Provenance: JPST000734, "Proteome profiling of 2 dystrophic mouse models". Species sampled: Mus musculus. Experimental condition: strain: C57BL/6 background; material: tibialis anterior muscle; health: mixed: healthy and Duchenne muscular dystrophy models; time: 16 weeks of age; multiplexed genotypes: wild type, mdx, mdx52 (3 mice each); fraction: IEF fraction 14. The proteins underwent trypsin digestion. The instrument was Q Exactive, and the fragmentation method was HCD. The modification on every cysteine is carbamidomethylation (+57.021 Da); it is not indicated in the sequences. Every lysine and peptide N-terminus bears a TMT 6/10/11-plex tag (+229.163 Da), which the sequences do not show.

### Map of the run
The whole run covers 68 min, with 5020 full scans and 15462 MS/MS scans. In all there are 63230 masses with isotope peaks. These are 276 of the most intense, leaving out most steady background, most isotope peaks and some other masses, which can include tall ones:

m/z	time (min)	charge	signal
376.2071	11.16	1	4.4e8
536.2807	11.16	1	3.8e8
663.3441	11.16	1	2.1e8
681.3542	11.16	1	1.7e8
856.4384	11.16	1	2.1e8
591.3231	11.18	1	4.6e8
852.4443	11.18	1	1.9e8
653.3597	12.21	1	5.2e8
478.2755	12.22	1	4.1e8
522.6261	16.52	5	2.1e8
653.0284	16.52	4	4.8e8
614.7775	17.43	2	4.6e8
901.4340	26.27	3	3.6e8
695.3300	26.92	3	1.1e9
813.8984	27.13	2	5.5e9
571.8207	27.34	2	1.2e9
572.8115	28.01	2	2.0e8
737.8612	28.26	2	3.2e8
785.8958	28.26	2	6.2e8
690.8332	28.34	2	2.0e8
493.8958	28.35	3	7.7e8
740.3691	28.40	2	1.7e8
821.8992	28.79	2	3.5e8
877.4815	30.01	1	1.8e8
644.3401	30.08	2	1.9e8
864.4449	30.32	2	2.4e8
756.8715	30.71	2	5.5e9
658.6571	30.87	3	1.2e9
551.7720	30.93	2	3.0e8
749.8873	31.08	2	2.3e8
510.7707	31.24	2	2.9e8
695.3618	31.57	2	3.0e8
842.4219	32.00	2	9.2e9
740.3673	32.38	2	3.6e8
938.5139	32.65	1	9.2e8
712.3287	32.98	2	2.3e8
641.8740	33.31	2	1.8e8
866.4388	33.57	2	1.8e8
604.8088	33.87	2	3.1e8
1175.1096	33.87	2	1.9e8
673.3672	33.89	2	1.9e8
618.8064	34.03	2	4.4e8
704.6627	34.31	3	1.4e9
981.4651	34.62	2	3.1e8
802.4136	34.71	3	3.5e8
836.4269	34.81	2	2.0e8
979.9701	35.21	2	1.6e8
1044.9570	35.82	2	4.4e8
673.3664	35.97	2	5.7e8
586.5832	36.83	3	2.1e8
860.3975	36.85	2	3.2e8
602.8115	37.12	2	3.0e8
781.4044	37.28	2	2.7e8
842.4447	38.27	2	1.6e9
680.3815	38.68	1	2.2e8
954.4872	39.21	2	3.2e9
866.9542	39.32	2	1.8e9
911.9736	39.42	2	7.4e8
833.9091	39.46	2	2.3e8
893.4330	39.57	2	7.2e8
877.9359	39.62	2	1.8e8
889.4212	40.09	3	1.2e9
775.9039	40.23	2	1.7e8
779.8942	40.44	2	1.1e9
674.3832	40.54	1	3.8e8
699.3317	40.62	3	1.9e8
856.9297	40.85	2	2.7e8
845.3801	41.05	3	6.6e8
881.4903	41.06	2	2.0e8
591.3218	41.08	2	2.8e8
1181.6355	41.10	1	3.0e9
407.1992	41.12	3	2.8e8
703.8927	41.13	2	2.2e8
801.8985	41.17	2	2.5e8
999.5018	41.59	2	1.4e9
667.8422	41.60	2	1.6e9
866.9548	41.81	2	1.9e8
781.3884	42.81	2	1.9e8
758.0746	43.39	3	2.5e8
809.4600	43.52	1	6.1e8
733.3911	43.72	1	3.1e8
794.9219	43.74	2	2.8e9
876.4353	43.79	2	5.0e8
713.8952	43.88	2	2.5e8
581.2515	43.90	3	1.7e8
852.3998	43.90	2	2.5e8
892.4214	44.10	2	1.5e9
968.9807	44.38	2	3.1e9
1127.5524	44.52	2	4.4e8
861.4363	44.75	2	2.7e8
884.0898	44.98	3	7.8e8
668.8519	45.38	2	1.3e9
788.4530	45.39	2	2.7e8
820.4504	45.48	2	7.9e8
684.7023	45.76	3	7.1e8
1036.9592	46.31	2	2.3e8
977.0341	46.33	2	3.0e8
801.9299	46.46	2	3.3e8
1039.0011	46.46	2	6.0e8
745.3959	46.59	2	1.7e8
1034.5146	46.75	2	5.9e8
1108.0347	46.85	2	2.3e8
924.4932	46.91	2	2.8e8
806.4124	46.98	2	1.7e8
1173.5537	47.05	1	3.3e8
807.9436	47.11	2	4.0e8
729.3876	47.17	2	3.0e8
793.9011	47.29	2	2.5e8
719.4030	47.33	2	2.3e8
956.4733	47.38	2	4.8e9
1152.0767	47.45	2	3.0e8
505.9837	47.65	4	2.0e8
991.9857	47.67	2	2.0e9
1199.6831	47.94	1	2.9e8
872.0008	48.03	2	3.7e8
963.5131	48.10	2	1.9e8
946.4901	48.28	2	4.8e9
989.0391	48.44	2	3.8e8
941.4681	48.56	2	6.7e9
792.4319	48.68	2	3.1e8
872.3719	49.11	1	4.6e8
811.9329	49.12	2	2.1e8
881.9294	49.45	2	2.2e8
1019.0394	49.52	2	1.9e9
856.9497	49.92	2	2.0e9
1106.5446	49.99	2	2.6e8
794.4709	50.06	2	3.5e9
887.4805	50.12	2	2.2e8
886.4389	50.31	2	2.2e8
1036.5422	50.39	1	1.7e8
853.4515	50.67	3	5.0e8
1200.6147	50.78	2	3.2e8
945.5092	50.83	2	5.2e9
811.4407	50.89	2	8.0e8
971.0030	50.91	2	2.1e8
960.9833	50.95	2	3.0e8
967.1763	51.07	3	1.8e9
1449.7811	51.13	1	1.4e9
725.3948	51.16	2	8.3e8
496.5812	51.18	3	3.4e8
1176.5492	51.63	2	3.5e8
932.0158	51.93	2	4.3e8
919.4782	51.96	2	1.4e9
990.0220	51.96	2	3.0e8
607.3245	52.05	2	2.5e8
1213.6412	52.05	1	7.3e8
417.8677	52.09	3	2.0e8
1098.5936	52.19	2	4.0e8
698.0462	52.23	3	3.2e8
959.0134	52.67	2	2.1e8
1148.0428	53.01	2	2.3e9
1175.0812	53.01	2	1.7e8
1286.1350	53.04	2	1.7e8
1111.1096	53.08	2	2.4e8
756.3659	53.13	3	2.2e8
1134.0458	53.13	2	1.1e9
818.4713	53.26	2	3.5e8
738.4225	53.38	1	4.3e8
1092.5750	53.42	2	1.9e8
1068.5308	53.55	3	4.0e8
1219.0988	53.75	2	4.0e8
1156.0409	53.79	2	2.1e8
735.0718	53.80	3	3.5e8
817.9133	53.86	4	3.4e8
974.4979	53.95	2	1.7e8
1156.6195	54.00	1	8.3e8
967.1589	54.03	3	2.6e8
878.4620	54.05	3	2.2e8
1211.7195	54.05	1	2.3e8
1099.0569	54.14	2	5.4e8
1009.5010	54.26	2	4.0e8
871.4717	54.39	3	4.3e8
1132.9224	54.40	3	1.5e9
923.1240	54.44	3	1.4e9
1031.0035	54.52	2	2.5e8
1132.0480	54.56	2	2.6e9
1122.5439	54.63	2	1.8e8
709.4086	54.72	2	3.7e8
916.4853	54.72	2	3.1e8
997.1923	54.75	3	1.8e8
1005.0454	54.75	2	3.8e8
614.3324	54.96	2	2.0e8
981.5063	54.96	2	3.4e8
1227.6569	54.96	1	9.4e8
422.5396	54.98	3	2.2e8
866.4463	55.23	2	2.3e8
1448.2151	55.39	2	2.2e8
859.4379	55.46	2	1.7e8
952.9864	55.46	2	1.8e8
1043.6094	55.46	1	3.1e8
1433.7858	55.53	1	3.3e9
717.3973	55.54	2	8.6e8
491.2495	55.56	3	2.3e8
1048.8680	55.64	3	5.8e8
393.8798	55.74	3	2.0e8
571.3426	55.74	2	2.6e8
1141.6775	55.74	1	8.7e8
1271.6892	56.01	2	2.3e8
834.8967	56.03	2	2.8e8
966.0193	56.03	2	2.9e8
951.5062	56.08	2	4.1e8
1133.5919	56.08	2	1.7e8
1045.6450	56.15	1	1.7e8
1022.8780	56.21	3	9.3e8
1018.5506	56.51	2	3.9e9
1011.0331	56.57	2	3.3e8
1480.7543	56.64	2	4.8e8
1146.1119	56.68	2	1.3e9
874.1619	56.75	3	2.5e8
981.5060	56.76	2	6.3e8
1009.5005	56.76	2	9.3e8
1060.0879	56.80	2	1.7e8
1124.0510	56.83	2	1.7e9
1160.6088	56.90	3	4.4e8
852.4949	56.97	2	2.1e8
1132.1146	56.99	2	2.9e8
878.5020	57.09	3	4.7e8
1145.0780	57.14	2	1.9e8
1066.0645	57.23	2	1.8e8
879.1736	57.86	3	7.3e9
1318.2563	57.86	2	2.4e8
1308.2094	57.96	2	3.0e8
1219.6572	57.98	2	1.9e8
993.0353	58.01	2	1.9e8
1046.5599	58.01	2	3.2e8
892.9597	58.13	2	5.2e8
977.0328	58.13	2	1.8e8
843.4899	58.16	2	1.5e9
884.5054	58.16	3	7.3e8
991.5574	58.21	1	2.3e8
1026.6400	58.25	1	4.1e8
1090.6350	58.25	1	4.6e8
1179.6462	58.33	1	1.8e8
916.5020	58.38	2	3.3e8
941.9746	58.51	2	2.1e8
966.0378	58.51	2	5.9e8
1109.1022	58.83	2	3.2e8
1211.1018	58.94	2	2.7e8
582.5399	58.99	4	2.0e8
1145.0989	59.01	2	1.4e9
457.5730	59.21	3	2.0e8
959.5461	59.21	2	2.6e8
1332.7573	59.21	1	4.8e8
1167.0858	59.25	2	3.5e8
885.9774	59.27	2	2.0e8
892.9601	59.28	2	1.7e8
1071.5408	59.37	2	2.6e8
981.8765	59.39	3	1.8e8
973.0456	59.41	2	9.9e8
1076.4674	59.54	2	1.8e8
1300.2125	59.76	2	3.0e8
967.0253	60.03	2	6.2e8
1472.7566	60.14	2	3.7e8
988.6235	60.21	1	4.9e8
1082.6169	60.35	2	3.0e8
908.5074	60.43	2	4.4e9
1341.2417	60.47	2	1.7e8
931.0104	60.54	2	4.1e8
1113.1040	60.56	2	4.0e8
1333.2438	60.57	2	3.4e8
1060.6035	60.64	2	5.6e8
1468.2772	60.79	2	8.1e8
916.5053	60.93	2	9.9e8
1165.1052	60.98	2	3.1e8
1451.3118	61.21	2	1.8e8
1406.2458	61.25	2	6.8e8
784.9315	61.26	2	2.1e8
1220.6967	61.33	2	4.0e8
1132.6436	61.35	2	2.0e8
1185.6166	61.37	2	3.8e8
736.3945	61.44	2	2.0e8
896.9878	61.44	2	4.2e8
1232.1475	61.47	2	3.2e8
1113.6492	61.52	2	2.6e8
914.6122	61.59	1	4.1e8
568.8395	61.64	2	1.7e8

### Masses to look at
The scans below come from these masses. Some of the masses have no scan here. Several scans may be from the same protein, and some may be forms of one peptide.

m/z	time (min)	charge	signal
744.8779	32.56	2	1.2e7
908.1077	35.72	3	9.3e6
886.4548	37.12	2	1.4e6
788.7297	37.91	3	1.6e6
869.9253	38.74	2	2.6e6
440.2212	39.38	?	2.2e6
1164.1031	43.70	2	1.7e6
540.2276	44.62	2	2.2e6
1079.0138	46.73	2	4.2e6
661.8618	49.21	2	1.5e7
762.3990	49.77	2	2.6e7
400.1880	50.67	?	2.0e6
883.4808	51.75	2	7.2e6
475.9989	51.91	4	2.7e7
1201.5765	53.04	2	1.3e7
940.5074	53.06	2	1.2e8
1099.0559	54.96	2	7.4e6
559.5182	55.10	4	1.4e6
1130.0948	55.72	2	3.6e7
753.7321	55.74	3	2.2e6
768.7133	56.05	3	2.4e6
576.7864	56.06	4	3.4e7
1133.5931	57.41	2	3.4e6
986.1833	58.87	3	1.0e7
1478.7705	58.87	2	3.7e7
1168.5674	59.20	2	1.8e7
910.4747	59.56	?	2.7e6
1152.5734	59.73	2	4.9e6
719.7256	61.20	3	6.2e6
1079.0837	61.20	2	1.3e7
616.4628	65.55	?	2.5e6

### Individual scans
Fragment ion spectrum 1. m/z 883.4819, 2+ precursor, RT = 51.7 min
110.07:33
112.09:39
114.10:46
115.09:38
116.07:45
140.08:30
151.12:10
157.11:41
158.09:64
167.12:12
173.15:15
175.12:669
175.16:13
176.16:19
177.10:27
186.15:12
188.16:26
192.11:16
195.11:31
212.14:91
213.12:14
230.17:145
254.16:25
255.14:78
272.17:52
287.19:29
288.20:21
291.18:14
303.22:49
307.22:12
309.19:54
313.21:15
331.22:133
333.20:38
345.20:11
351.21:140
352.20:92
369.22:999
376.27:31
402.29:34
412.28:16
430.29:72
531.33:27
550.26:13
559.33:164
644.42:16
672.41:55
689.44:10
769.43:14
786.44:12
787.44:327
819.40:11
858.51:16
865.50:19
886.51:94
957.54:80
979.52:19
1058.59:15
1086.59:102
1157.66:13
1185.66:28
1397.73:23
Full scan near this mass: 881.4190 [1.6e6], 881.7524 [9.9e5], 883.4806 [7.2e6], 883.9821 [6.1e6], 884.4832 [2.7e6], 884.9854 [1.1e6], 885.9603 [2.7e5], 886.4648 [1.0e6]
Sequences that fit: unknown

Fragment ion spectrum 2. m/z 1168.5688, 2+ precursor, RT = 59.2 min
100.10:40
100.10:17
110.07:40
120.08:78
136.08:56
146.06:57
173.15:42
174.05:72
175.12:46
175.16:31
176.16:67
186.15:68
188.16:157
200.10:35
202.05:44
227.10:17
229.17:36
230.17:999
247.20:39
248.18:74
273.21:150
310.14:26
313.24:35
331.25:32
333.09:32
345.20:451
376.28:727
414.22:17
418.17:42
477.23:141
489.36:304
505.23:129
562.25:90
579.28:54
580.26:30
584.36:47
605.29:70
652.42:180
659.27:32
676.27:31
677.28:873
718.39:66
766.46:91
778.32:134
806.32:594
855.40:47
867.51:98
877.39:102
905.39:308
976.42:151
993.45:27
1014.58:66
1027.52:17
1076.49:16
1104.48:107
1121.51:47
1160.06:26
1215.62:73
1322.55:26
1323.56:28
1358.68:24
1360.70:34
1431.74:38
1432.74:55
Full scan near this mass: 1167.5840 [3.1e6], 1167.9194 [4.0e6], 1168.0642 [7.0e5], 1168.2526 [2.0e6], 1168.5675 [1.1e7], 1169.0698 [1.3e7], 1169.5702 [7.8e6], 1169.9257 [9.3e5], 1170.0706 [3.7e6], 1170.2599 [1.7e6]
Sequences that fit:
1) DCGDEVAQW[+31.9898]FTNYLK, very likely
Peak annotations: 230.17 [cleaved tag] | 677.28 [b4] | 376.28 [y1] | 806.32 [b5] | 345.20 [b1] | 905.39 [b6] | 489.36 [y2] | 652.42 [y3] | 976.42 [b7] | 477.23 [a2] | 778.32 [a5] | 505.23 [b2] | 1104.48 [b8] | 877.39 [a6] | 867.51 [y5] | 766.46 [y4] | 562.25 [b3] | 120.08 [F immonium] | 1215.62 [y7-NH3] | 1014.58 [y6] | 136.08 [Y immonium] | 1432.74 [y9 isotope] | 418.17 [int(AQW[+31.9898])] | 1431.74 [y9] | 200.10 [int(AQ)] | 1360.70 [y8] | 659.27 [b4-H2O] | 333.09 [int(CGD)] | 1323.56 [b9 isotope] | 1160.06 [prec-NH3++] | 1322.55 [b9] | 1076.49 [a8]

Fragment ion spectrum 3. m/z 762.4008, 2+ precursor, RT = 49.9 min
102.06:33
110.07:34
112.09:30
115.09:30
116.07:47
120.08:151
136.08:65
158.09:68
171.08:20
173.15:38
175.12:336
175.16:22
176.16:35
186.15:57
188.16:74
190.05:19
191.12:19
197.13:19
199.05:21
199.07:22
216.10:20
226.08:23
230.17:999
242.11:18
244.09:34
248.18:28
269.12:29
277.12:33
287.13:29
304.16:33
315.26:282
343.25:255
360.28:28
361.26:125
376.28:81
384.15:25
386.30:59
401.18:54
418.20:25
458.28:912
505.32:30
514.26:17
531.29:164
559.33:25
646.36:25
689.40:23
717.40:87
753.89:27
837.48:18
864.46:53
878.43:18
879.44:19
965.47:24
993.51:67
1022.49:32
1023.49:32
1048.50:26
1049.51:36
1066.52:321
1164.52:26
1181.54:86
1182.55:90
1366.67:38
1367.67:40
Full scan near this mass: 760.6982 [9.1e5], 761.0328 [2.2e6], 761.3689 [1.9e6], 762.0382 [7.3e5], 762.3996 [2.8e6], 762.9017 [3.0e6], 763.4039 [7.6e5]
Sequences that fit:
1) IN[+0.9840]TSAFELNER, near certain
Peak annotations: 230.17 [cleaved tag] | 458.28 [b2] | 175.12 [y1] | 1066.52 [y9] | 315.26 [a1] | 343.25 [b1] | 531.29 [y4] | 120.08 [F immonium] | 1182.55 [y10 isotope] | 717.40 [b5] | 1181.54 [y10] | 158.09 [y1-NH3] | 993.51 [b7] | 401.18 [y3-NH3] | 864.46 [b6] | 244.09 [int(NE)] | 102.06 [E immonium] | 304.16 [y2] | 277.12 [int(FE)] | 112.09 [R-NH3 immonium] | 287.13 [y2-NH3] | 1164.52 [y10-NH3] | 1048.50 [y9-H2O] | 646.36 [b4] | 418.20 [y3] | 559.33 [b3] | 965.47 [y8] | 689.40 [a5] | 226.08 [int(NE-H2O)] | 216.10 [int(NE-CO)] | 879.44 [y7 isotope] | 878.43 [y7] | 514.26 [y4-NH3]

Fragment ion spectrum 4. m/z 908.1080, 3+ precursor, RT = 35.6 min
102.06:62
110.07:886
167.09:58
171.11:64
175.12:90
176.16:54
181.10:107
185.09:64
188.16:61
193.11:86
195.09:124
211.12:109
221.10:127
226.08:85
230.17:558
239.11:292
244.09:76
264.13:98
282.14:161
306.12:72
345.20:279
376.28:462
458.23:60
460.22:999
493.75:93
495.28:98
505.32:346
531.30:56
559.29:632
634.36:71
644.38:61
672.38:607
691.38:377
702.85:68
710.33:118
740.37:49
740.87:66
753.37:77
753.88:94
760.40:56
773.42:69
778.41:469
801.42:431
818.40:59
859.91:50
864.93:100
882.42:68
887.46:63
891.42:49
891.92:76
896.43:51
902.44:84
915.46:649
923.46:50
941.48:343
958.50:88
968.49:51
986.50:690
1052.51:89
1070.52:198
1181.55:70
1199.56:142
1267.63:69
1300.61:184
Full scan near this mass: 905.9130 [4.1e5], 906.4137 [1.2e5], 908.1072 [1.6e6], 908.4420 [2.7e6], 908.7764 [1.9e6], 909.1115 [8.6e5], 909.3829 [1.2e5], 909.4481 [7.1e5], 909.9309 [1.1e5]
Sequences that fit:
1) DDVIENAPTTHTEEYSGEEK, near certain
Peak annotations: 460.22 [b2] | 110.07 [H immonium] | 986.50 [b7] | 915.46 [b6] | 559.29 [b3] | 672.38 [b4] | 230.17 [cleaved tag] | 778.41 [y5] | 376.28 [y1] | 801.42 [b5] | 691.38 [y4] | 505.32 [y2] | 941.48 [y6] | 239.11 [int(TH)] | 345.20 [b1] | 1070.52 [y7] | 1300.61 [y9] | 1199.56 [y8] | 221.10 [int(TH-H2O)] | 710.33 [y10-H2O++] | 211.12 [int(TH-CO)] | 753.88 [b12-H2O++ isotope] | 1052.51 [y7-H2O] | 958.50 [a7] | 226.08 [int(EN-H2O)] | 902.44 [prec-NH3+++] | 753.37 [b12-H2O++] | 891.92 [b14++ isotope] | 244.09 [int(EN)] | 634.36 [y3] | 1181.55 [y8-H2O] | 1267.63 [b10-H2O] | 773.42 [a5] | 882.42 [b14-H2O++] | 702.85 [b11-H2O++] | 887.46 [a6] | 102.06 [E immonium] | 644.38 [a4] | 760.40 [y5-H2O] | 531.30 [a3] | 968.49 [b7-H2O] | 923.46 [y6-H2O] | 859.91 [y13-H2O++] | 891.42 [b14++]

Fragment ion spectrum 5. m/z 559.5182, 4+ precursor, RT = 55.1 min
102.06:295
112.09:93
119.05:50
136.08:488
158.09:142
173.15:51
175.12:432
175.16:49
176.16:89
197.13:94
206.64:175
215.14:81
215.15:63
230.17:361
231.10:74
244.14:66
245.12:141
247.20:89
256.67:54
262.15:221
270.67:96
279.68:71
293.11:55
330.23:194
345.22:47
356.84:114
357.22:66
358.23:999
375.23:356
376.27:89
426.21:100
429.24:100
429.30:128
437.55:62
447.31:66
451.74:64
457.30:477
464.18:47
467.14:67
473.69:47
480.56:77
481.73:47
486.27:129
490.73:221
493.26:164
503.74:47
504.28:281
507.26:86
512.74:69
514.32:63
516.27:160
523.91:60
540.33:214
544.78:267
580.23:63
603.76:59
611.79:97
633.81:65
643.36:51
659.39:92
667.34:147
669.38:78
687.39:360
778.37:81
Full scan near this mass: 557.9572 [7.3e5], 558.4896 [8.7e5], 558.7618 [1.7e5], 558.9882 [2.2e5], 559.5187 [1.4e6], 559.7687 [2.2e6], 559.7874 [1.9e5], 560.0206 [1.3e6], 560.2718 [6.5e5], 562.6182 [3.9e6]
Sequences that fit:
1) QVTEITEIEEEYEISR + a calcium ion in place of two protons (+37.947 Da) (site open), very likely
Peak annotations: 358.23 [b1] | 136.08 [Y immonium] | 457.30 [b2] | 175.12 [y1] | 230.17 [cleaved tag] | 687.39 [b4] | 375.23 [y3] | 102.06 [E immonium] | 504.28 [y4] | 262.15 [y2] | 540.33 [b3-H2O] | 330.23 [a1] | 667.34 [y5] | 158.09 [y1-NH3] | 245.12 [y2-NH3] | 486.27 [y4-H2O] | 429.30 [a2] | 197.13 [int(IT-H2O)] | 112.09 [R-NH3 immonium] | 659.39 [a4] | 215.14 [int(IT)] | 778.37 [y6-H2O] | 669.38 [b4-H2O] | 231.10 [int(TE)] | 357.22 [y3-H2O] | 244.14 [y2-H2O] | 293.11 [int(EY)]

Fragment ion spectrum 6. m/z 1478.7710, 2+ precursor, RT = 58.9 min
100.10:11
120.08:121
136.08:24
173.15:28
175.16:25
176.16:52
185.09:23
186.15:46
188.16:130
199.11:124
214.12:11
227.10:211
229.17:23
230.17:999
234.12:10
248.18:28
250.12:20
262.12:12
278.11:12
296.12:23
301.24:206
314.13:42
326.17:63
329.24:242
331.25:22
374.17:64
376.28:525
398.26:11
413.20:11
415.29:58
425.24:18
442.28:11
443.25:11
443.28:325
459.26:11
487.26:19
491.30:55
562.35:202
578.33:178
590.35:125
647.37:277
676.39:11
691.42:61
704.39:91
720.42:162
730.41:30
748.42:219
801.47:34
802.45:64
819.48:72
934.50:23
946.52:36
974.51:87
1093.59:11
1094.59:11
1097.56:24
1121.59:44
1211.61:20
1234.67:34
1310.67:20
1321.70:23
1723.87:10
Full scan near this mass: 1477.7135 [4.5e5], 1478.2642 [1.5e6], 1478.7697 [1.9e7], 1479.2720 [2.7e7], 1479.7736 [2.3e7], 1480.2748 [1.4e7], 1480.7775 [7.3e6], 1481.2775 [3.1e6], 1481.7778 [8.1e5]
Sequences that fit:
1) VNFGTPEFLSPEVVNYDQISDK, near certain
Peak annotations: 230.17 [cleaved tag] | 376.28 [y1] | 443.28 [b2] | 647.37 [b4] | 329.24 [b1] | 748.42 [b5] | 227.10 [int(PE)] | 301.24 [a1] | 562.35 [a3] | 578.33 [y3] | 720.42 [a5] | 590.35 [b3] | 199.11 [int(TP)] | 120.08 [F immonium] | 974.51 [b7] | 819.48 [y5] | 374.17 [int(PEF)] | 802.45 [y5-NH3] | 326.17 [int(PEV)] | 691.42 [y4] | 415.29 [a2] | 491.30 [y2] | 1121.59 [b8] | 314.13 [int(SPE)] | 946.52 [a7] | 1234.67 [b9] | 801.47 [y5-H2O] | 730.41 [b5-H2O] | 1097.56 [y7] | 136.08 [Y immonium] | 185.09 [int(SP)] | 934.50 [y6] | 1321.70 [b10] | 296.12 [int(SPE-H2O)] | 250.12 [int(NY-CO)] | 1310.67 [y9] | 1211.61 [y8] | 487.26 [int(PEFL)] | 425.24 [int(PEVV)] | 278.11 [int(NY)] | 262.12 [int(NF)] | 1094.59 [a8 isotope] | 413.20 [int(SPEV)] | 1093.59 [a8] | 214.12 [int(VN)] | 234.12 [int(NF-CO)]

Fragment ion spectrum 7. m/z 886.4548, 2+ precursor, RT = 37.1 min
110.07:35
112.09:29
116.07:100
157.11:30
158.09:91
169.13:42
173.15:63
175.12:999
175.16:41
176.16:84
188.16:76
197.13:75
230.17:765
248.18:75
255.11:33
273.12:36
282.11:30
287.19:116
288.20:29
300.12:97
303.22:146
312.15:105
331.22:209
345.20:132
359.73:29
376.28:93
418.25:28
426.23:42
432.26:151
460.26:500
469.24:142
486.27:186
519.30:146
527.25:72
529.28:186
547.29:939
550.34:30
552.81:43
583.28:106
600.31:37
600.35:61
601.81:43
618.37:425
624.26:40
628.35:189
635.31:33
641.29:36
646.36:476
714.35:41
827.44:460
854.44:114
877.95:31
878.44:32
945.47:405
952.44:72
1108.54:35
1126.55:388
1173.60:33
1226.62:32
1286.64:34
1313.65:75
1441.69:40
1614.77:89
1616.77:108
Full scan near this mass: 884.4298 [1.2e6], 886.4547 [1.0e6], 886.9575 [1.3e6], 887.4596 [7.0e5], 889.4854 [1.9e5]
Sequences that fit:
1) TESVPSDINNPVDR, near certain
Peak annotations: 175.12 [y1] | 547.29 [b3] | 230.17 [cleaved tag] | 460.26 [b2] | 646.36 [b4] | 827.44 [y7] | 618.37 [a4] | 945.47 [b7] | 1126.55 [y10] | 331.22 [b1] | 628.35 [b4-H2O] | 486.27 [y4] | 529.28 [b3-H2O] | 432.26 [a2] | 519.30 [a3] | 303.22 [a1] | 469.24 [y4-NH3] | 583.28 [y5-NH3] | 312.15 [int(PVD)] | 300.12 [int(PSD)] | 158.09 [y1-NH3] | 197.13 [int(VP)] | 527.25 [int(PSDIN)] | 169.13 [int(VP-CO)] | 714.35 [y6] | 1441.69 [y13] | 600.31 [y5] | 273.12 [y2-NH3] | 641.29 [int(PSDINN)] | 1108.54 [y10-H2O] | 1286.64 [b10] | 157.11 [y1-H2O] | 282.11 [int(PSD-H2O)] | 112.09 [R-NH3 immonium]

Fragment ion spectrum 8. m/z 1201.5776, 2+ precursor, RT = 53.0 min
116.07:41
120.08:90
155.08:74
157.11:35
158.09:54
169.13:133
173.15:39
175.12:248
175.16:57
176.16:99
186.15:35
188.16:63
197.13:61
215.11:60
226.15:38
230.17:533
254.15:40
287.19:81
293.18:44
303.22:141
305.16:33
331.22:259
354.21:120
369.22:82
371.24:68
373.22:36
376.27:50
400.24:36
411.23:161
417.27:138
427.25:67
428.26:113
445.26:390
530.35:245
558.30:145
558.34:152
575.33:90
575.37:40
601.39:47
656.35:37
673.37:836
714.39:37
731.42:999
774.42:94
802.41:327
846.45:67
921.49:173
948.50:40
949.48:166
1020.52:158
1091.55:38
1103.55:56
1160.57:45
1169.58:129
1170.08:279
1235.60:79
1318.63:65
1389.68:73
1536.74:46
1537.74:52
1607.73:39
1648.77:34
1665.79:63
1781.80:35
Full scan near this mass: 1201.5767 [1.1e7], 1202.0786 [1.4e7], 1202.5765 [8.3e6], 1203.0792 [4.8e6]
Sequences that fit:
1) TNLDEFAM[+15.9949]GSGSTDGVFGPVR, near certain
Peak annotations: 731.42 [y7] | 673.37 [b4] | 230.17 [cleaved tag] | 445.26 [b2] | 802.41 [b5] | 1170.08 [prec-CH4SO++ isotope] | 331.22 [b1] | 175.12 [y1] | 530.35 [a3] | 921.49 [a6] | 949.48 [b6] | 411.23 [y4-NH3] | 1020.52 [b7] | 558.34 [b3] | 558.30 [y5-NH3] | 303.22 [a1] | 417.27 [a2] | 169.13 [int(PV-CO)] | 1169.58 [prec-CH4SO++] | 354.21 [y3-NH3] | 428.26 [y4] | 774.42 [a5] | 575.33 [y5] | 120.08 [F immonium] | 1235.60 [y13] | 155.08 [int(GP)] | 1389.68 [y15-CH4SO] | 371.24 [y3] | 846.45 [y8] | 427.25 [b2-H2O] | 1318.63 [y14-CH4SO] | 1665.79 [y17-CH4SO] | 197.13 [int(PV)] | 1103.55 [b8-CH4SO] | 158.09 [y1-NH3] | 1537.74 [y16-CH4SO isotope] | 1536.74 [y16-CH4SO] | 1160.57 [y12-H2O] | 254.15 [int(GPV)] | 1607.73 [b14-CH4SO] | 1091.55 [y11] | 656.35 [b4-NH3] | 714.39 [y7-NH3] | 157.11 [y1-H2O]

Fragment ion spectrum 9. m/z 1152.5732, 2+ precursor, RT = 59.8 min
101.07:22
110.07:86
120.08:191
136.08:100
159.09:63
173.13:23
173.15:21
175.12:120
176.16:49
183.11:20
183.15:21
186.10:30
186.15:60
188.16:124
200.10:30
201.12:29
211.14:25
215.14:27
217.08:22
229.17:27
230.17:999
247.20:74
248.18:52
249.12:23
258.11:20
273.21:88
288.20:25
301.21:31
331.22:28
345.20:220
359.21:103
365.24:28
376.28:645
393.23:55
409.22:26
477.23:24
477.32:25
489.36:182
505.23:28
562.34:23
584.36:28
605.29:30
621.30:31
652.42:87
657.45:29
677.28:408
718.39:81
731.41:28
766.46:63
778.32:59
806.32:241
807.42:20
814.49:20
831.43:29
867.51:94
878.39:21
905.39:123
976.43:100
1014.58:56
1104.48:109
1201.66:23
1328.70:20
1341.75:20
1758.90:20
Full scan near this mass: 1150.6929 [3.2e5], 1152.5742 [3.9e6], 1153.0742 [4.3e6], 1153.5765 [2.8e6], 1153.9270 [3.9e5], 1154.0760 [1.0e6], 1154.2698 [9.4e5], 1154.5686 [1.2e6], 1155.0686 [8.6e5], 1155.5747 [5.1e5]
Relative to scan 2, the neutral mass is about 31.99 Da lighter. Recurring here: that scan's b7, b8, y1, y2, y3, y4, y5 and y6.
Sequences that fit:
1) DCGDEVAQWFTNYLK, near certain
Peak annotations: 230.17 [cleaved tag] | 376.28 [y1] | 677.28 [b4] | 806.32 [b5] | 345.20 [b1] | 120.08 [F immonium] | 489.36 [y2] | 905.39 [b6] | 1104.48 [b8] | 136.08 [Y immonium] | 976.43 [b7] | 867.51 [y5] | 652.42 [y3] | 766.46 [y4] | 159.09 [W immonium] | 778.32 [a5] | 1014.58 [y6] | 200.10 [int(AQ)] | 505.23 [b2] | 477.23 [a2] | 249.12 [int(FT)] | 101.07 [Q immonium]

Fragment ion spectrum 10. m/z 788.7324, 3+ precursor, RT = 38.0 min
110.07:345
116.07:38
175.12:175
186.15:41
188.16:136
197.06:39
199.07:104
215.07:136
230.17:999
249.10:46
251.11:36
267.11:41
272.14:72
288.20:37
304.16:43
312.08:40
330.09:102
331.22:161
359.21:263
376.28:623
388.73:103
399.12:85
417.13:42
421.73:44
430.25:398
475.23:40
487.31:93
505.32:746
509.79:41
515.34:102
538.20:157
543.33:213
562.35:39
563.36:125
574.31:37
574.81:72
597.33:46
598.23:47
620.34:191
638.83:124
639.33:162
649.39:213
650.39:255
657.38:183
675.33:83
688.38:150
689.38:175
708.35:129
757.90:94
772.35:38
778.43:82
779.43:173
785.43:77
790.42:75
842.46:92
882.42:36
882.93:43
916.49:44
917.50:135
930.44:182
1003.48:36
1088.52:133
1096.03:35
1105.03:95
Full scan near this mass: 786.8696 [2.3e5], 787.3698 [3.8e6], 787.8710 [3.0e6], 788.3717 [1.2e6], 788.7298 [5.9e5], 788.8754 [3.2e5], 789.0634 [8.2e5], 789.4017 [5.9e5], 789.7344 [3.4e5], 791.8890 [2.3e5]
Sequences that fit:
1) EAINQGMDEELERDEK, near certain
Peak annotations: 230.17 [cleaved tag] | 505.32 [y2] | 376.28 [y1] | 430.25 [b2] | 359.21 [b1] | 543.33 [b3] | 620.34 [y3] | 657.38 [b4] | 930.44 [b14++] | 639.33 [y8++ isotope] | 331.22 [a1] | 1088.52 [b8] | 638.83 [y8++] | 388.73 [y4++] | 515.34 [a3] | 487.31 [y2-H2O] | 842.46 [b6] | 785.43 [b5] | 272.14 [int(RD)] | 509.79 [y6++] | 574.31 [y7++] | 1003.48 [y15++]

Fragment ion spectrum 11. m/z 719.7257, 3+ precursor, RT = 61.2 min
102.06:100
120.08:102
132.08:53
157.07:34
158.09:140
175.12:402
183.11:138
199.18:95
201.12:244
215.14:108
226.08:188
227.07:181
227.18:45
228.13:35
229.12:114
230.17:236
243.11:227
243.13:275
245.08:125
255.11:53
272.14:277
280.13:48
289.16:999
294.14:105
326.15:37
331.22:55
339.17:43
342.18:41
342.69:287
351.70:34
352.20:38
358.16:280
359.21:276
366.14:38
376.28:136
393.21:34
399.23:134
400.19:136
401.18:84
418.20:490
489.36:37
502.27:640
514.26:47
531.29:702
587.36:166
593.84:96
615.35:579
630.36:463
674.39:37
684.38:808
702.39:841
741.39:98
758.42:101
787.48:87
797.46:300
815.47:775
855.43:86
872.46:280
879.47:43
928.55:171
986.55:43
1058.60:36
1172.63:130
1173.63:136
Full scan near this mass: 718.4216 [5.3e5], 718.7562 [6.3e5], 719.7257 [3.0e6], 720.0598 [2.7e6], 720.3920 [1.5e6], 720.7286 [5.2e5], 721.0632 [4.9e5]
Sequences that fit:
1) EE[+14.0157]ISLLEDLNQVIENR, very likely
Peak annotations: 289.16 [y2] | 702.39 [b4] | 684.38 [b4-H2O] | 815.47 [b5] | 531.29 [y4] | 502.27 [b2] | 615.35 [b3] | 418.20 [y3] | 630.36 [y5] | 175.12 [y1] | 797.46 [b5-H2O] | 358.16 [int(LED)] | 872.46 [y7] | 272.14 [y2-NH3] | 359.21 [b1] | 243.13 [int(LE)] | 201.12 [int(IS)] | 230.17 [cleaved tag] | 243.11 [int(NQ)] | 227.07 [int(ED-H2O)] | 928.55 [b6] | 587.36 [a3] | 158.09 [y1-NH3] | 183.11 [int(IS-H2O)] | 1173.63 [b8 isotope] | 400.19 [y3-H2O] | 1172.63 [b8] | 245.08 [int(ED)] | 229.12 [int(DL)] | 215.14 [int(LE-CO)] | 758.42 [y6] | 102.06 [E immonium] | 741.39 [y6-NH3] | 199.18 [int(LL-CO)] | 787.48 [a5] | 855.43 [y7-NH3] | 401.18 [y3-NH3] | 331.22 [a1] | 514.26 [y4-NH3] | 227.18 [int(LL)] | 342.18 [int(NQV)] | 674.39 [a4] | 228.13 [int(LN)]

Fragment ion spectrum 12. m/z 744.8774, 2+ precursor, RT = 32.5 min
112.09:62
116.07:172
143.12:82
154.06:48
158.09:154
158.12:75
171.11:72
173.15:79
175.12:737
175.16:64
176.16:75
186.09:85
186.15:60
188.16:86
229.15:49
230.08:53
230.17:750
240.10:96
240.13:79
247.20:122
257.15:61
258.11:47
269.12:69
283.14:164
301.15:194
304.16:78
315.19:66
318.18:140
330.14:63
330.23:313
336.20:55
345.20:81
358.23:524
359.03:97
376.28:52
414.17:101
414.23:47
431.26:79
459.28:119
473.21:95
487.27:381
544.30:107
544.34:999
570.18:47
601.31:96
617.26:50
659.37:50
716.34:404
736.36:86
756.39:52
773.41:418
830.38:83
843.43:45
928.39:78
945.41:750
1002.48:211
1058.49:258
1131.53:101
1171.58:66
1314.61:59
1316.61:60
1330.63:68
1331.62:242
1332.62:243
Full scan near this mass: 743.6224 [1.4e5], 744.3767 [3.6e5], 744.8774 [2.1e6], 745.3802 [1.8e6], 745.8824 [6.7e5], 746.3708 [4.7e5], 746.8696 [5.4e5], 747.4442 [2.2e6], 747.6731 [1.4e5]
Sequences that fit:
1) QEGGDNDLIE[+14.0157]R, very likely
Peak annotations: 544.34 [y4] | 230.17 [cleaved tag] | 945.41 [b7] | 175.12 [y1] | 358.23 [b1] | 773.41 [y6] | 716.34 [b5] | 487.27 [b2] | 330.23 [a1] | 1058.49 [b8] | 1002.48 [y9] | 301.15 [y2-NH3] | 158.09 [y1-NH3] | 318.18 [y2] | 459.28 [a2] | 544.30 [b3] | 1131.53 [y10] | 601.31 [b4] | 736.36 [prec-NH3++] | 830.38 [b6] | 431.26 [y3] | 928.39 [b7-NH3] | 1171.58 [b9] | 112.09 [R-NH3 immonium] | 257.15 [int(IE[+14.0157])] | 230.08 [int(DN)] | 756.39 [y6-NH3] | 659.37 [y5] | 229.15 [int(IE[+14.0157]-CO)] | 414.23 [y3-NH3]

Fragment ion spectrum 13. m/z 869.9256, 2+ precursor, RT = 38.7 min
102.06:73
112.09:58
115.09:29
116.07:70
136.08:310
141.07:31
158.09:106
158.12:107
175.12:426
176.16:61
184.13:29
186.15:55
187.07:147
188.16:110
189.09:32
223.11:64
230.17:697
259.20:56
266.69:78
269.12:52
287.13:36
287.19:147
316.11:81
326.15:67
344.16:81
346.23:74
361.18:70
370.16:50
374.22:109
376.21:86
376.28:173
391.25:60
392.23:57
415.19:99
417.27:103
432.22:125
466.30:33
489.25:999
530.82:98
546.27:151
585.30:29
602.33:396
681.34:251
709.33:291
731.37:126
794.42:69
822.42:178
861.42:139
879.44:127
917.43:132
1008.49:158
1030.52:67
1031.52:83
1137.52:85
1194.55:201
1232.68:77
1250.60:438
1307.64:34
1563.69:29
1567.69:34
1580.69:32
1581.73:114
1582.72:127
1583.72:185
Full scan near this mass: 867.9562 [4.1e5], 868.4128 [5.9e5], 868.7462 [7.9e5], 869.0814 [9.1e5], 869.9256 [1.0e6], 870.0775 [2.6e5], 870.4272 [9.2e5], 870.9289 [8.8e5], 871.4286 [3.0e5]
Sequences that fit:
1) GSDGYLGEEGIAGER, near certain
Peak annotations: 489.25 [b3] | 230.17 [cleaved tag] | 1250.60 [y12] | 175.12 [y1] | 602.33 [y6] | 136.08 [Y immonium] | 709.33 [b5] | 681.34 [a5] | 1194.55 [b10] | 822.42 [b6] | 1008.49 [b8] | 546.27 [b4] | 287.19 [b1] | 187.07 [int(GE)] | 861.42 [prec-NH3++] | 917.43 [y9] | 879.44 [b7] | 731.37 [y7] | 432.22 [y4] | 374.22 [b2] | 158.09 [y1-NH3] | 415.19 [y4-NH3] | 1137.52 [b9] | 1031.52 [y10 isotope] | 344.16 [y3-NH3] | 316.11 [int(GEE)] | 346.23 [a2] | 102.06 [E immonium] | 361.18 [y3] | 794.42 [a6] | 1030.52 [y10] | 112.09 [R-NH3 immonium] | 259.20 [a1] | 287.13 [y2-NH3] | 1307.64 [b11] | 585.30 [y6-NH3]

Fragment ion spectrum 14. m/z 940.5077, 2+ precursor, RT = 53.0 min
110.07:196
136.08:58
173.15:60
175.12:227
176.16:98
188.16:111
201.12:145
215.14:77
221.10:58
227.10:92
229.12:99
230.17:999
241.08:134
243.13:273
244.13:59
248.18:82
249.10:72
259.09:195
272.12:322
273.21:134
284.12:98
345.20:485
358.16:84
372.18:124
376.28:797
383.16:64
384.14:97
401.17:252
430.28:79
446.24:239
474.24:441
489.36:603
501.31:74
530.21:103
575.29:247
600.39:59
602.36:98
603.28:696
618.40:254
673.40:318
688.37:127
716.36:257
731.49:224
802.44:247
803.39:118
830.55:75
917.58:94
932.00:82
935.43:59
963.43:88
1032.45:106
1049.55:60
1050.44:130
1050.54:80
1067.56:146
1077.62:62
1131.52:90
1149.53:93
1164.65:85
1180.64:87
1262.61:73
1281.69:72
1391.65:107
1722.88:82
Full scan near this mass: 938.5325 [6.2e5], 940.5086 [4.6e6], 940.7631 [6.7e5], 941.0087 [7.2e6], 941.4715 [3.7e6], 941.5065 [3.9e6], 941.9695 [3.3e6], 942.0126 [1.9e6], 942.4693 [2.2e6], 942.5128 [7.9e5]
Sequences that fit:
1) DEELSCSVLELK, near certain
Peak annotations: 230.17 [cleaved tag] | 376.28 [y1] | 603.28 [b3] | 489.36 [y2] | 345.20 [b1] | 474.24 [b2] | 243.13 [int(EL)] | 716.36 [b4] | 618.40 [y3] | 575.29 [a3] | 446.24 [a2] | 731.49 [y4] | 259.09 [int(EE)] | 201.12 [int(LS)] | 241.08 [int(EE-H2O)] | 688.37 [a4] | 372.18 [int(EEL)] | 1391.65 [b10] | 1032.45 [b7-H2O] | 917.58 [y6] | 1149.53 [b8] | 1131.52 [b8-H2O] | 963.43 [b6] | 1164.65 [y8] | 215.14 [int(EL-CO)] | 830.55 [y5] | 1262.61 [b9] | 1077.62 [y7] | 600.39 [y3-H2O] | 935.43 [a6]

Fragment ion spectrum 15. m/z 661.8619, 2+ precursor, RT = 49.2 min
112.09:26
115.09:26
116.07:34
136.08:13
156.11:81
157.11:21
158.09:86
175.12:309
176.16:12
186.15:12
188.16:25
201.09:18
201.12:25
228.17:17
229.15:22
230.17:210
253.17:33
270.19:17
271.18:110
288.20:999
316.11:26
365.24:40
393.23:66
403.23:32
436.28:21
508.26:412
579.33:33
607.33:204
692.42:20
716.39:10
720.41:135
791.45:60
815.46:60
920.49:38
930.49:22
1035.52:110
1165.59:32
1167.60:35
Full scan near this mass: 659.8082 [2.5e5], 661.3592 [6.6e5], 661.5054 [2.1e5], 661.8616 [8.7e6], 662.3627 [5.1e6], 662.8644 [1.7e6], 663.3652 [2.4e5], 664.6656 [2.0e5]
Sequences that fit:
1) YDVIAEDLR, near certain
Peak annotations: 288.20 [y2] | 508.26 [b2] | 175.12 [y1] | 230.17 [cleaved tag] | 607.33 [b3] | 720.41 [b4] | 1035.52 [b7] | 271.18 [y2-NH3] | 158.09 [y1-NH3] | 393.23 [b1] | 815.46 [y7] | 791.45 [b5] | 365.24 [a1] | 920.49 [b6] | 579.33 [a3] | 403.23 [y3] | 112.09 [R-NH3 immonium] | 316.11 [int(AED)] | 930.49 [y8] | 157.11 [y1-H2O] | 692.42 [a4] | 201.09 [int(AE)] | 270.19 [y2-H2O] | 136.08 [Y immonium] | 716.39 [y6]

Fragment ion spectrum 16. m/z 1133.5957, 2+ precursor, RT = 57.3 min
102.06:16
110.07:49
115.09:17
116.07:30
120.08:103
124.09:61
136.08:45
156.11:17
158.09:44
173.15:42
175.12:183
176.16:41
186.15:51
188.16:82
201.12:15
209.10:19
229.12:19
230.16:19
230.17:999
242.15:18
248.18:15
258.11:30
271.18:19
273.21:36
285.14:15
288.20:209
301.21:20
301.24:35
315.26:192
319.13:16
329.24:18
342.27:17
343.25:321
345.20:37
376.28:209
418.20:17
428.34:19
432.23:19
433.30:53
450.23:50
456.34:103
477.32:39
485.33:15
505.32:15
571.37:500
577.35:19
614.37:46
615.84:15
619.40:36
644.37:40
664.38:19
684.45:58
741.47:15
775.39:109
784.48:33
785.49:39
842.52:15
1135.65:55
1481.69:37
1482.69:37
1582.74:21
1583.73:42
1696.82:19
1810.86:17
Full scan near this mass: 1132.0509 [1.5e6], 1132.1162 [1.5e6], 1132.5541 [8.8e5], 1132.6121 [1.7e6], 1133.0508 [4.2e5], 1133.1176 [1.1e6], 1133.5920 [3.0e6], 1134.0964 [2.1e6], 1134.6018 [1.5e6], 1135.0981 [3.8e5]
Sequences that fit:
1) IIDITGGGSFSSEEVQELR, near certain
Peak annotations: 230.17 [cleaved tag] | 571.37 [b3] | 343.25 [b1] | 288.20 [y2] | 315.26 [a1] | 175.12 [y1] | 456.34 [b2] | 120.08 [F immonium] | 684.45 [b4] | 158.09 [y1-NH3] | 644.37 [y5] | 785.49 [b5] | 1482.69 [y14 isotope] | 1481.69 [y14] | 258.11 [int(QE)] | 1582.74 [y15] | 229.12 [int(ID)] | 271.18 [y2-NH3] | 428.34 [a2] | 1810.86 [y17] | 102.06 [E immonium] | 842.52 [b6] | 201.12 [int(ID-CO)]

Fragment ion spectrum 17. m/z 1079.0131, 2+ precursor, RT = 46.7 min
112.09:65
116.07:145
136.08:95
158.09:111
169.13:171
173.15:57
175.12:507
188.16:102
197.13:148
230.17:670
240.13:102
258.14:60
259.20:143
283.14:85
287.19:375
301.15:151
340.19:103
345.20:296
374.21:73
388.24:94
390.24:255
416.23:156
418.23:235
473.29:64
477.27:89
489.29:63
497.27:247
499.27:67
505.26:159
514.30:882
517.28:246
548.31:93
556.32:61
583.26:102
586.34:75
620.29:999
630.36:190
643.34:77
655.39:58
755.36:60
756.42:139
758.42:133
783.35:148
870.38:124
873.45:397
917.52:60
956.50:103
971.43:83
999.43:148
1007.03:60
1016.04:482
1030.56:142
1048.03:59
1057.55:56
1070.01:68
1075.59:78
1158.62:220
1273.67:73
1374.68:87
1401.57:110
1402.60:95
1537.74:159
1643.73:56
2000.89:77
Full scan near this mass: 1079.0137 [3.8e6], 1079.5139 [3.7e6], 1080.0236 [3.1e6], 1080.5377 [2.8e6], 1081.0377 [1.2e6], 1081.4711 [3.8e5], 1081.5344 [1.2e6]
Sequences that fit:
1) GMSDYSETTAEIEPVE[+14.0157]R, very likely
Peak annotations: 620.29 [b4] | 514.30 [y4] | 230.17 [cleaved tag] | 175.12 [y1] | 287.19 [b1] | 390.24 [a2] | 497.27 [y4-NH3] | 418.23 [b2] | 169.13 [int(PV-CO)] | 1537.74 [y13] | 505.26 [b3] | 301.15 [y2-NH3] | 999.43 [b7] | 783.35 [b5] | 197.13 [int(PV)] | 259.20 [a1] | 756.42 [y6] | 870.38 [b6] | 158.09 [y1-NH3] | 340.19 [int(IEP)] | 956.50 [y8] | 136.08 [Y immonium] | 477.27 [a3] | 1374.68 [y12] | 971.43 [a7] | 643.34 [y5] | 1070.01 [prec-H2O++] | 112.09 [R-NH3 immonium] | 755.36 [a5] | 1057.55 [y9] | 1643.73 [b13]

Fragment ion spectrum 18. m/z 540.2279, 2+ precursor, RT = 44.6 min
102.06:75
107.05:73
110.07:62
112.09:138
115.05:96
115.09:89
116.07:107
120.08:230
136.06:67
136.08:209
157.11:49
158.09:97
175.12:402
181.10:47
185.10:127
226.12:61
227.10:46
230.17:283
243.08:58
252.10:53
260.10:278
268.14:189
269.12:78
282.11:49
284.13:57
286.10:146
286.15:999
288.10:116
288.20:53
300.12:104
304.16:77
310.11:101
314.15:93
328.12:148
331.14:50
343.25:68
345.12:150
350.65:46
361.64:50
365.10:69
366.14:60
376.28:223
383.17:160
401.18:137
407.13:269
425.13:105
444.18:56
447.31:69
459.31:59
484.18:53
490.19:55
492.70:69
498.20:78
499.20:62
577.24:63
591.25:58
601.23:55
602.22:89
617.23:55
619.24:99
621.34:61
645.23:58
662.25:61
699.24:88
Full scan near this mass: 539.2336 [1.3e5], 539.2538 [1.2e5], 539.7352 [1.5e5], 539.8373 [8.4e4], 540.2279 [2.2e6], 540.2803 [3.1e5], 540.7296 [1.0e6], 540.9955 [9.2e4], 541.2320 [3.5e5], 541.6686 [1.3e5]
Sequences that fit: no reliable match

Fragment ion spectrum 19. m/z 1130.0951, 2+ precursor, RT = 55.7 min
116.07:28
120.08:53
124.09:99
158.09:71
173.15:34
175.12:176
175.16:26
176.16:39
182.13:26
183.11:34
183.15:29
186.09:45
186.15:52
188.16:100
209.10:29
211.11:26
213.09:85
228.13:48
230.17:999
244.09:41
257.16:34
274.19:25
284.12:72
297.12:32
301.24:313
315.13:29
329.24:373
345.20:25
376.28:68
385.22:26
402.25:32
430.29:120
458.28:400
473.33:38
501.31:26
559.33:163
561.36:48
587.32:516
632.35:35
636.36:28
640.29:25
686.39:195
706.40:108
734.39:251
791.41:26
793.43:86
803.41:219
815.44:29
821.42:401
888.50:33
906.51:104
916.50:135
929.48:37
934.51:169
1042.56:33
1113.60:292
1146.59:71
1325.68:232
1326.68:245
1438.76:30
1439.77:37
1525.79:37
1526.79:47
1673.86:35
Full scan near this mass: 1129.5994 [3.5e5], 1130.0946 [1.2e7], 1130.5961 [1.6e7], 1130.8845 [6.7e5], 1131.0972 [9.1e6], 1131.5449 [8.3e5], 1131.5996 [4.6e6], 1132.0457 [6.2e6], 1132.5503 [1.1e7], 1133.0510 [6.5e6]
Sequences that fit:
1) VEEFSLPDALNEGQVQVR, near certain
Peak annotations: 230.17 [cleaved tag] | 587.32 [b3] | 821.42 [b5] | 458.28 [b2] | 329.24 [b1] | 301.24 [a1] | 1113.60 [y10] | 734.39 [b4] | 1326.68 [y12 isotope] | 1325.68 [y12] | 803.41 [b5-H2O] | 686.39 [y6] | 175.12 [y1] | 934.51 [b6] | 559.33 [a3] | 916.50 [b6-H2O] | 430.29 [a2] | 706.40 [a4] | 906.51 [a6] | 793.43 [a5] | 213.09 [int(PD)] | 284.12 [int(PDA)] | 158.09 [y1-NH3] | 1146.59 [b8] | 120.08 [F immonium] | 228.13 [int(LN)] | 1526.79 [y14 isotope] | 186.09 [int(GQ)] | 244.09 [int(NE)] | 929.48 [y8] | 1525.79 [y14] | 1439.77 [y13 isotope] | 257.16 [y2-NH3] | 1042.56 [y9] | 297.12 [int(EGQ-H2O)] | 402.25 [y3] | 1438.76 [y13] | 315.13 [int(EGQ)] | 815.44 [y7] | 385.22 [y3-NH3] | 501.31 [y4] | 274.19 [y2] | 640.29 [int(PDALNE)]

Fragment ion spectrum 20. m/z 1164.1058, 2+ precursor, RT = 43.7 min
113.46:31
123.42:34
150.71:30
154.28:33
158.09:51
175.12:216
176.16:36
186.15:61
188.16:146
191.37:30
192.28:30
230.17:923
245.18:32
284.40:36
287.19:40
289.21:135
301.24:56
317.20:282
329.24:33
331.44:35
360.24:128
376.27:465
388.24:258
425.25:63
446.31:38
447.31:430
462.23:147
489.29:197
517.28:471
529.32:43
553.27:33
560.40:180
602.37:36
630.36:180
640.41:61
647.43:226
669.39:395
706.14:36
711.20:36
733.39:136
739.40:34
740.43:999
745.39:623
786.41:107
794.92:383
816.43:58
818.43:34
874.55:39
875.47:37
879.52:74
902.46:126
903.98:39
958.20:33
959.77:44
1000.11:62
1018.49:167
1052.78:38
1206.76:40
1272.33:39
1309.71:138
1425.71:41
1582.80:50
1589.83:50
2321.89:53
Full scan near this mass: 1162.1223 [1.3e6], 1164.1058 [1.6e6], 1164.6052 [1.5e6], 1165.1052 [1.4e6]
Sequences that fit:
1) SAELDASDSSSSSNLSLAK, near certain
Peak annotations: 230.17 [cleaved tag] | 745.39 [b5] | 517.28 [b3] | 376.27 [y1] | 447.31 [y2] | 317.20 [b1] | 388.24 [b2] | 647.43 [y4] | 489.29 [a3] | 560.40 [y3] | 630.36 [b4] | 1018.49 [b8] | 1309.71 [y11] | 289.21 [a1] | 360.24 [a2] | 816.43 [b6] | 1582.80 [y14] | 874.55 [y6] | 602.37 [a4]

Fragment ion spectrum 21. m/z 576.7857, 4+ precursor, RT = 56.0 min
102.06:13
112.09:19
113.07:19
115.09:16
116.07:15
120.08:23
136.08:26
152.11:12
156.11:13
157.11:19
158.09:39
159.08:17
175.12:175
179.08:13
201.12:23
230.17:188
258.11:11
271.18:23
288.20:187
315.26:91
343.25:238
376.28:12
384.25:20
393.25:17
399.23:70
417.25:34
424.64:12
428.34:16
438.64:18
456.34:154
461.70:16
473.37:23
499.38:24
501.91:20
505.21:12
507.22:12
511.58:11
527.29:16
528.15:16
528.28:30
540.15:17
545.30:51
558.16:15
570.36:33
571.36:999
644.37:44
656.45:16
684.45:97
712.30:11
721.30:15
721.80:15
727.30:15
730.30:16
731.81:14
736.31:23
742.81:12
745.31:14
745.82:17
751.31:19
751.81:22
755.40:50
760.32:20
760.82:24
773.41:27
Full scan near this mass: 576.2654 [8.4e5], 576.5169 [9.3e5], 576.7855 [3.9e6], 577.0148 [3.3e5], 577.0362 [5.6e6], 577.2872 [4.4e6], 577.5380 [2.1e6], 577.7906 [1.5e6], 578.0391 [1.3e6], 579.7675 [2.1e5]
Relative to scan 16, the neutral mass is about 37.94 Da heavier. Recurring here: scan 16's b1, b2, b3, b4, y1, y2 and y5.
Sequences that fit:
1) IIDITGGGSFSSEEVQELR with a calcium ion in place of two protons (+37.947 Da); the site is not settled, very likely
Peak annotations: 571.36 [b3] | 343.25 [b1] | 230.17 [cleaved tag] | 288.20 [y2] | 175.12 [y1] | 456.34 [b2] | 684.45 [b4] | 315.26 [a1] | 399.23 [y3-H2O] | 545.30 [y4] | 755.40 [y6-H2O] | 644.37 [y5] | 158.09 [y1-NH3] | 417.25 [y3] | 528.28 [y4-NH3] | 773.41 [y6] | 760.82 [y14++ isotope] | 271.18 [y2-NH3] | 120.08 [F immonium] | 751.81 [y14-NH3++] | 760.32 [y14++] | 157.11 [y1-H2O] | 112.09 [R-NH3 immonium] | 751.31 [y14-H2O++] | 159.08 [int(TG)] | 428.34 [a2] | 461.70 [y7-H2O++] | 527.29 [y4-H2O] | 656.45 [a4] | 731.81 [y13++] | 102.06 [E immonium] | 505.21 [y8-H2O++] | 258.11 [int(QE)]

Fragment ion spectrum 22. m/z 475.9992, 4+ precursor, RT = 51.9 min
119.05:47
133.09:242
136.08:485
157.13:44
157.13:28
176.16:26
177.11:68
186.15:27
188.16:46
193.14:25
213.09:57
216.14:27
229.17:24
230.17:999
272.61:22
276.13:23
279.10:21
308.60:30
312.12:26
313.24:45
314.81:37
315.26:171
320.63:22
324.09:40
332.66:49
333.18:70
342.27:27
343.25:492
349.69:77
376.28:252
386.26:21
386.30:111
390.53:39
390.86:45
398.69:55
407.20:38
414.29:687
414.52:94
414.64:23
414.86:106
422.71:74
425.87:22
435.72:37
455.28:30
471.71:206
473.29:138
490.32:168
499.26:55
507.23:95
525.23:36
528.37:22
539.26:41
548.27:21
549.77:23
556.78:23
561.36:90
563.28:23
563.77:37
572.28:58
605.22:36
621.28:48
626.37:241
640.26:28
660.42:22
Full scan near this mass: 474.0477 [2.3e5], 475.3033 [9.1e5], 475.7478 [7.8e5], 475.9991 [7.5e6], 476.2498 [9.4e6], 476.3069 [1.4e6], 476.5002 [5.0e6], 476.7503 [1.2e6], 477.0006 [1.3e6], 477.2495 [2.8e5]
Sequences that fit:
1) LAPDYDALDVANK with a calcium ion in place of two protons (+37.947 Da) (unlocalised), very likely
Peak annotations: 230.17 [cleaved tag] | 414.29 [b2] | 343.25 [b1] | 136.08 [Y immonium] | 376.28 [y1] | 626.37 [b4] | 315.26 [a1] | 490.32 [y2] | 473.29 [y2-NH3] | 386.30 [a2] | 561.36 [y3] | 213.09 [int(PD)] | 499.26 [y7++] | 398.69 [y5-NH3++] | 324.09 [int(D[+37.9469]VA)] | 407.20 [y5++] | 556.78 [y8++] | 660.42 [y4] | 548.27 [y8-NH3++] | 279.10 [int(DY)]

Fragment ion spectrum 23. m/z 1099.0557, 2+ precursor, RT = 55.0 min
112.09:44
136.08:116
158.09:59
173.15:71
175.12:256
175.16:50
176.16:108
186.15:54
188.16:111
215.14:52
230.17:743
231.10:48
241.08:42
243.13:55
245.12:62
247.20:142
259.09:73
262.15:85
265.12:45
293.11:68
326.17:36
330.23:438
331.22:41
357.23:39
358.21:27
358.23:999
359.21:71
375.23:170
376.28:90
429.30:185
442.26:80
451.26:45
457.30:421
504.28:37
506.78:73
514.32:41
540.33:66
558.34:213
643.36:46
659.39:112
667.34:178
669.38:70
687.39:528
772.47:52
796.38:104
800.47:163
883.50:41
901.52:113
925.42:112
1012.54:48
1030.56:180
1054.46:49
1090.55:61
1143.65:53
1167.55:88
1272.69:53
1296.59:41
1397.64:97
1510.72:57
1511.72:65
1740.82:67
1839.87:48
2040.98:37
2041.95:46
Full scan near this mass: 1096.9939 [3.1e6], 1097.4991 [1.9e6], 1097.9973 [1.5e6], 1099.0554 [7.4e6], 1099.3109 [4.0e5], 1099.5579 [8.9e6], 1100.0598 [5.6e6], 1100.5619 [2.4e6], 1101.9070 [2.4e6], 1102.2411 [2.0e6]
Against scan 5, this peptide measures about 37.95 Da lighter. Shared peaks include scan 5's b1, b2, b4, y1, y2, y3, y4 and y5.
Sequences that fit:
1) QVTEITEIEEEYEISR, near certain
Peak annotations: 358.23 [b1] | 230.17 [cleaved tag] | 687.39 [b4] | 330.23 [a1] | 457.30 [b2] | 175.12 [y1] | 558.34 [b3] | 429.30 [a2] | 1030.56 [b7] | 667.34 [y5] | 375.23 [y3] | 800.47 [b5] | 136.08 [Y immonium] | 901.52 [b6] | 659.39 [a4] | 925.42 [y7] | 796.38 [y6] | 1397.64 [y11] | 1167.55 [y9] | 262.15 [y2] | 259.09 [int(EE)] | 669.38 [b4-H2O] | 293.11 [int(EY)] | 1740.82 [y14] | 540.33 [b3-H2O] | 1511.72 [y12 isotope] | 245.12 [y2-NH3] | 1090.55 [prec-NH3++] | 158.09 [y1-NH3] | 1510.72 [y12] | 243.13 [int(EI)] | 1272.69 [b9] | 1143.65 [b8] | 772.47 [a5] | 215.14 [int(IT)] | 1054.46 [y8] | 231.10 [int(TE)] | 1012.54 [b7-H2O] | 265.12 [int(EY-CO)] | 112.09 [R-NH3 immonium] | 241.08 [int(EE-H2O)] | 1296.59 [y10] | 883.50 [b6-H2O] | 357.23 [y3-H2O] | 504.28 [y4] | 358.21 [y3-NH3]

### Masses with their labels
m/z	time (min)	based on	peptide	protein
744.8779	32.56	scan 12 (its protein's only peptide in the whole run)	QEGGDNDLIE[+14.0157]R	Adsl (rests on one peptide)
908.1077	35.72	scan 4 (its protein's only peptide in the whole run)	DDVIENAPTTHTEEYSGEEK	Prmt5 (rests on one peptide)
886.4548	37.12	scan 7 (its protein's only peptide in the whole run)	TESVPSDINNPVDR	Ksr1 (rests on one peptide)
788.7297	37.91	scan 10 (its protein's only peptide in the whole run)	EAINQGMDEELERDEK	Pdhb (rests on one peptide)
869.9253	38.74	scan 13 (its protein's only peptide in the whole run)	GSDGYLGEEGIAGER	Col6a6 (rests on one peptide)
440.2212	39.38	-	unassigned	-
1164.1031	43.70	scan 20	SAELDASDSSSSSNLSLAK	Mark3
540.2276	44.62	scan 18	unassigned	-
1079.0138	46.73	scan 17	GMSDYSETTAEIEPVE[+14.0157]R	Ttn
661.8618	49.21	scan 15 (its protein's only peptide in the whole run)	YDVIAEDLR	Lrrc14b (rests on one peptide)
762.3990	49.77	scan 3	IN[+0.9840]TSAFELNER	Ttn
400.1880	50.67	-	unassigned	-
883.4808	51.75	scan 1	unassigned	-
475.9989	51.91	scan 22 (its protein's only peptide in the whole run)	LAPDYDALDVANK and a calcium ion in place of two protons (+37.947 Da), position not fixed by the fragments	Rpl23a (rests on one peptide)
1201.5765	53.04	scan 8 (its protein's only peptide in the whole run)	TNLDEFAM[+15.9949]GSGSTDGVFGPVR	Qrsl1 (rests on one peptide)
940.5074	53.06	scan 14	DEELSCSVLELK	Serpina3k (or a close relative)
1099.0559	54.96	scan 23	QVTEITEIEEEYEISR	Ttn
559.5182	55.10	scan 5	QVTEITEIEEEYEISR with a calcium ion in place of two protons (+37.947 Da) (unlocalised)	Ttn
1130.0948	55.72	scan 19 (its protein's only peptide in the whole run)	VEEFSLPDALNEGQVQVR	Ptgr2 (rests on one peptide)
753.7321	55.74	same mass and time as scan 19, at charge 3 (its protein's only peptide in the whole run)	VEEFSLPDALNEGQVQVR	Ptgr2 (rests on one peptide)
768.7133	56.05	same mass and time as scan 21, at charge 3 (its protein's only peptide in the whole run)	IIDITGGGSFSSEEVQELR and a calcium ion in place of two protons (+37.947 Da), position not fixed by the fragments	Phkg1 (rests on one peptide)
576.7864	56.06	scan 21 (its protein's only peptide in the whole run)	IIDITGGGSFSSEEVQELR plus a calcium ion in place of two protons (+37.947 Da), site not determined	Phkg1 (rests on one peptide)
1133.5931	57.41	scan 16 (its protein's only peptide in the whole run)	IIDITGGGSFSSEEVQELR	Phkg1 (rests on one peptide)
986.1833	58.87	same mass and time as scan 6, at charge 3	VNFGTPEFLSPEVVNYDQISDK	Mylk2
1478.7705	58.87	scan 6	VNFGTPEFLSPEVVNYDQISDK	Mylk2
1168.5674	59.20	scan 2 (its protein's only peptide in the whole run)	DCGDEVAQW[+31.9898]FTNYLK	Mtarc2 (rests on one peptide)
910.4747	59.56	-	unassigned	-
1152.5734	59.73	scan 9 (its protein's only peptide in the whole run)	DCGDEVAQWFTNYLK	Mtarc2 (rests on one peptide)
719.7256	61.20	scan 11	EE[+14.0157]ISLLEDLNQVIENR	Srl (or a close relative)
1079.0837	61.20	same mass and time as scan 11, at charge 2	EE[+14.0157]ISLLEDLNQVIENR	Srl (or a close relative)
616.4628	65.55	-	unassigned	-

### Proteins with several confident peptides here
- Scans 3, 5, 17 and 23: 3 peptides of Titin (Ttn, A2ASS6). These scans cover residues 31213-31229, 33125-33135 and 34029-34044 of its 35213 residues.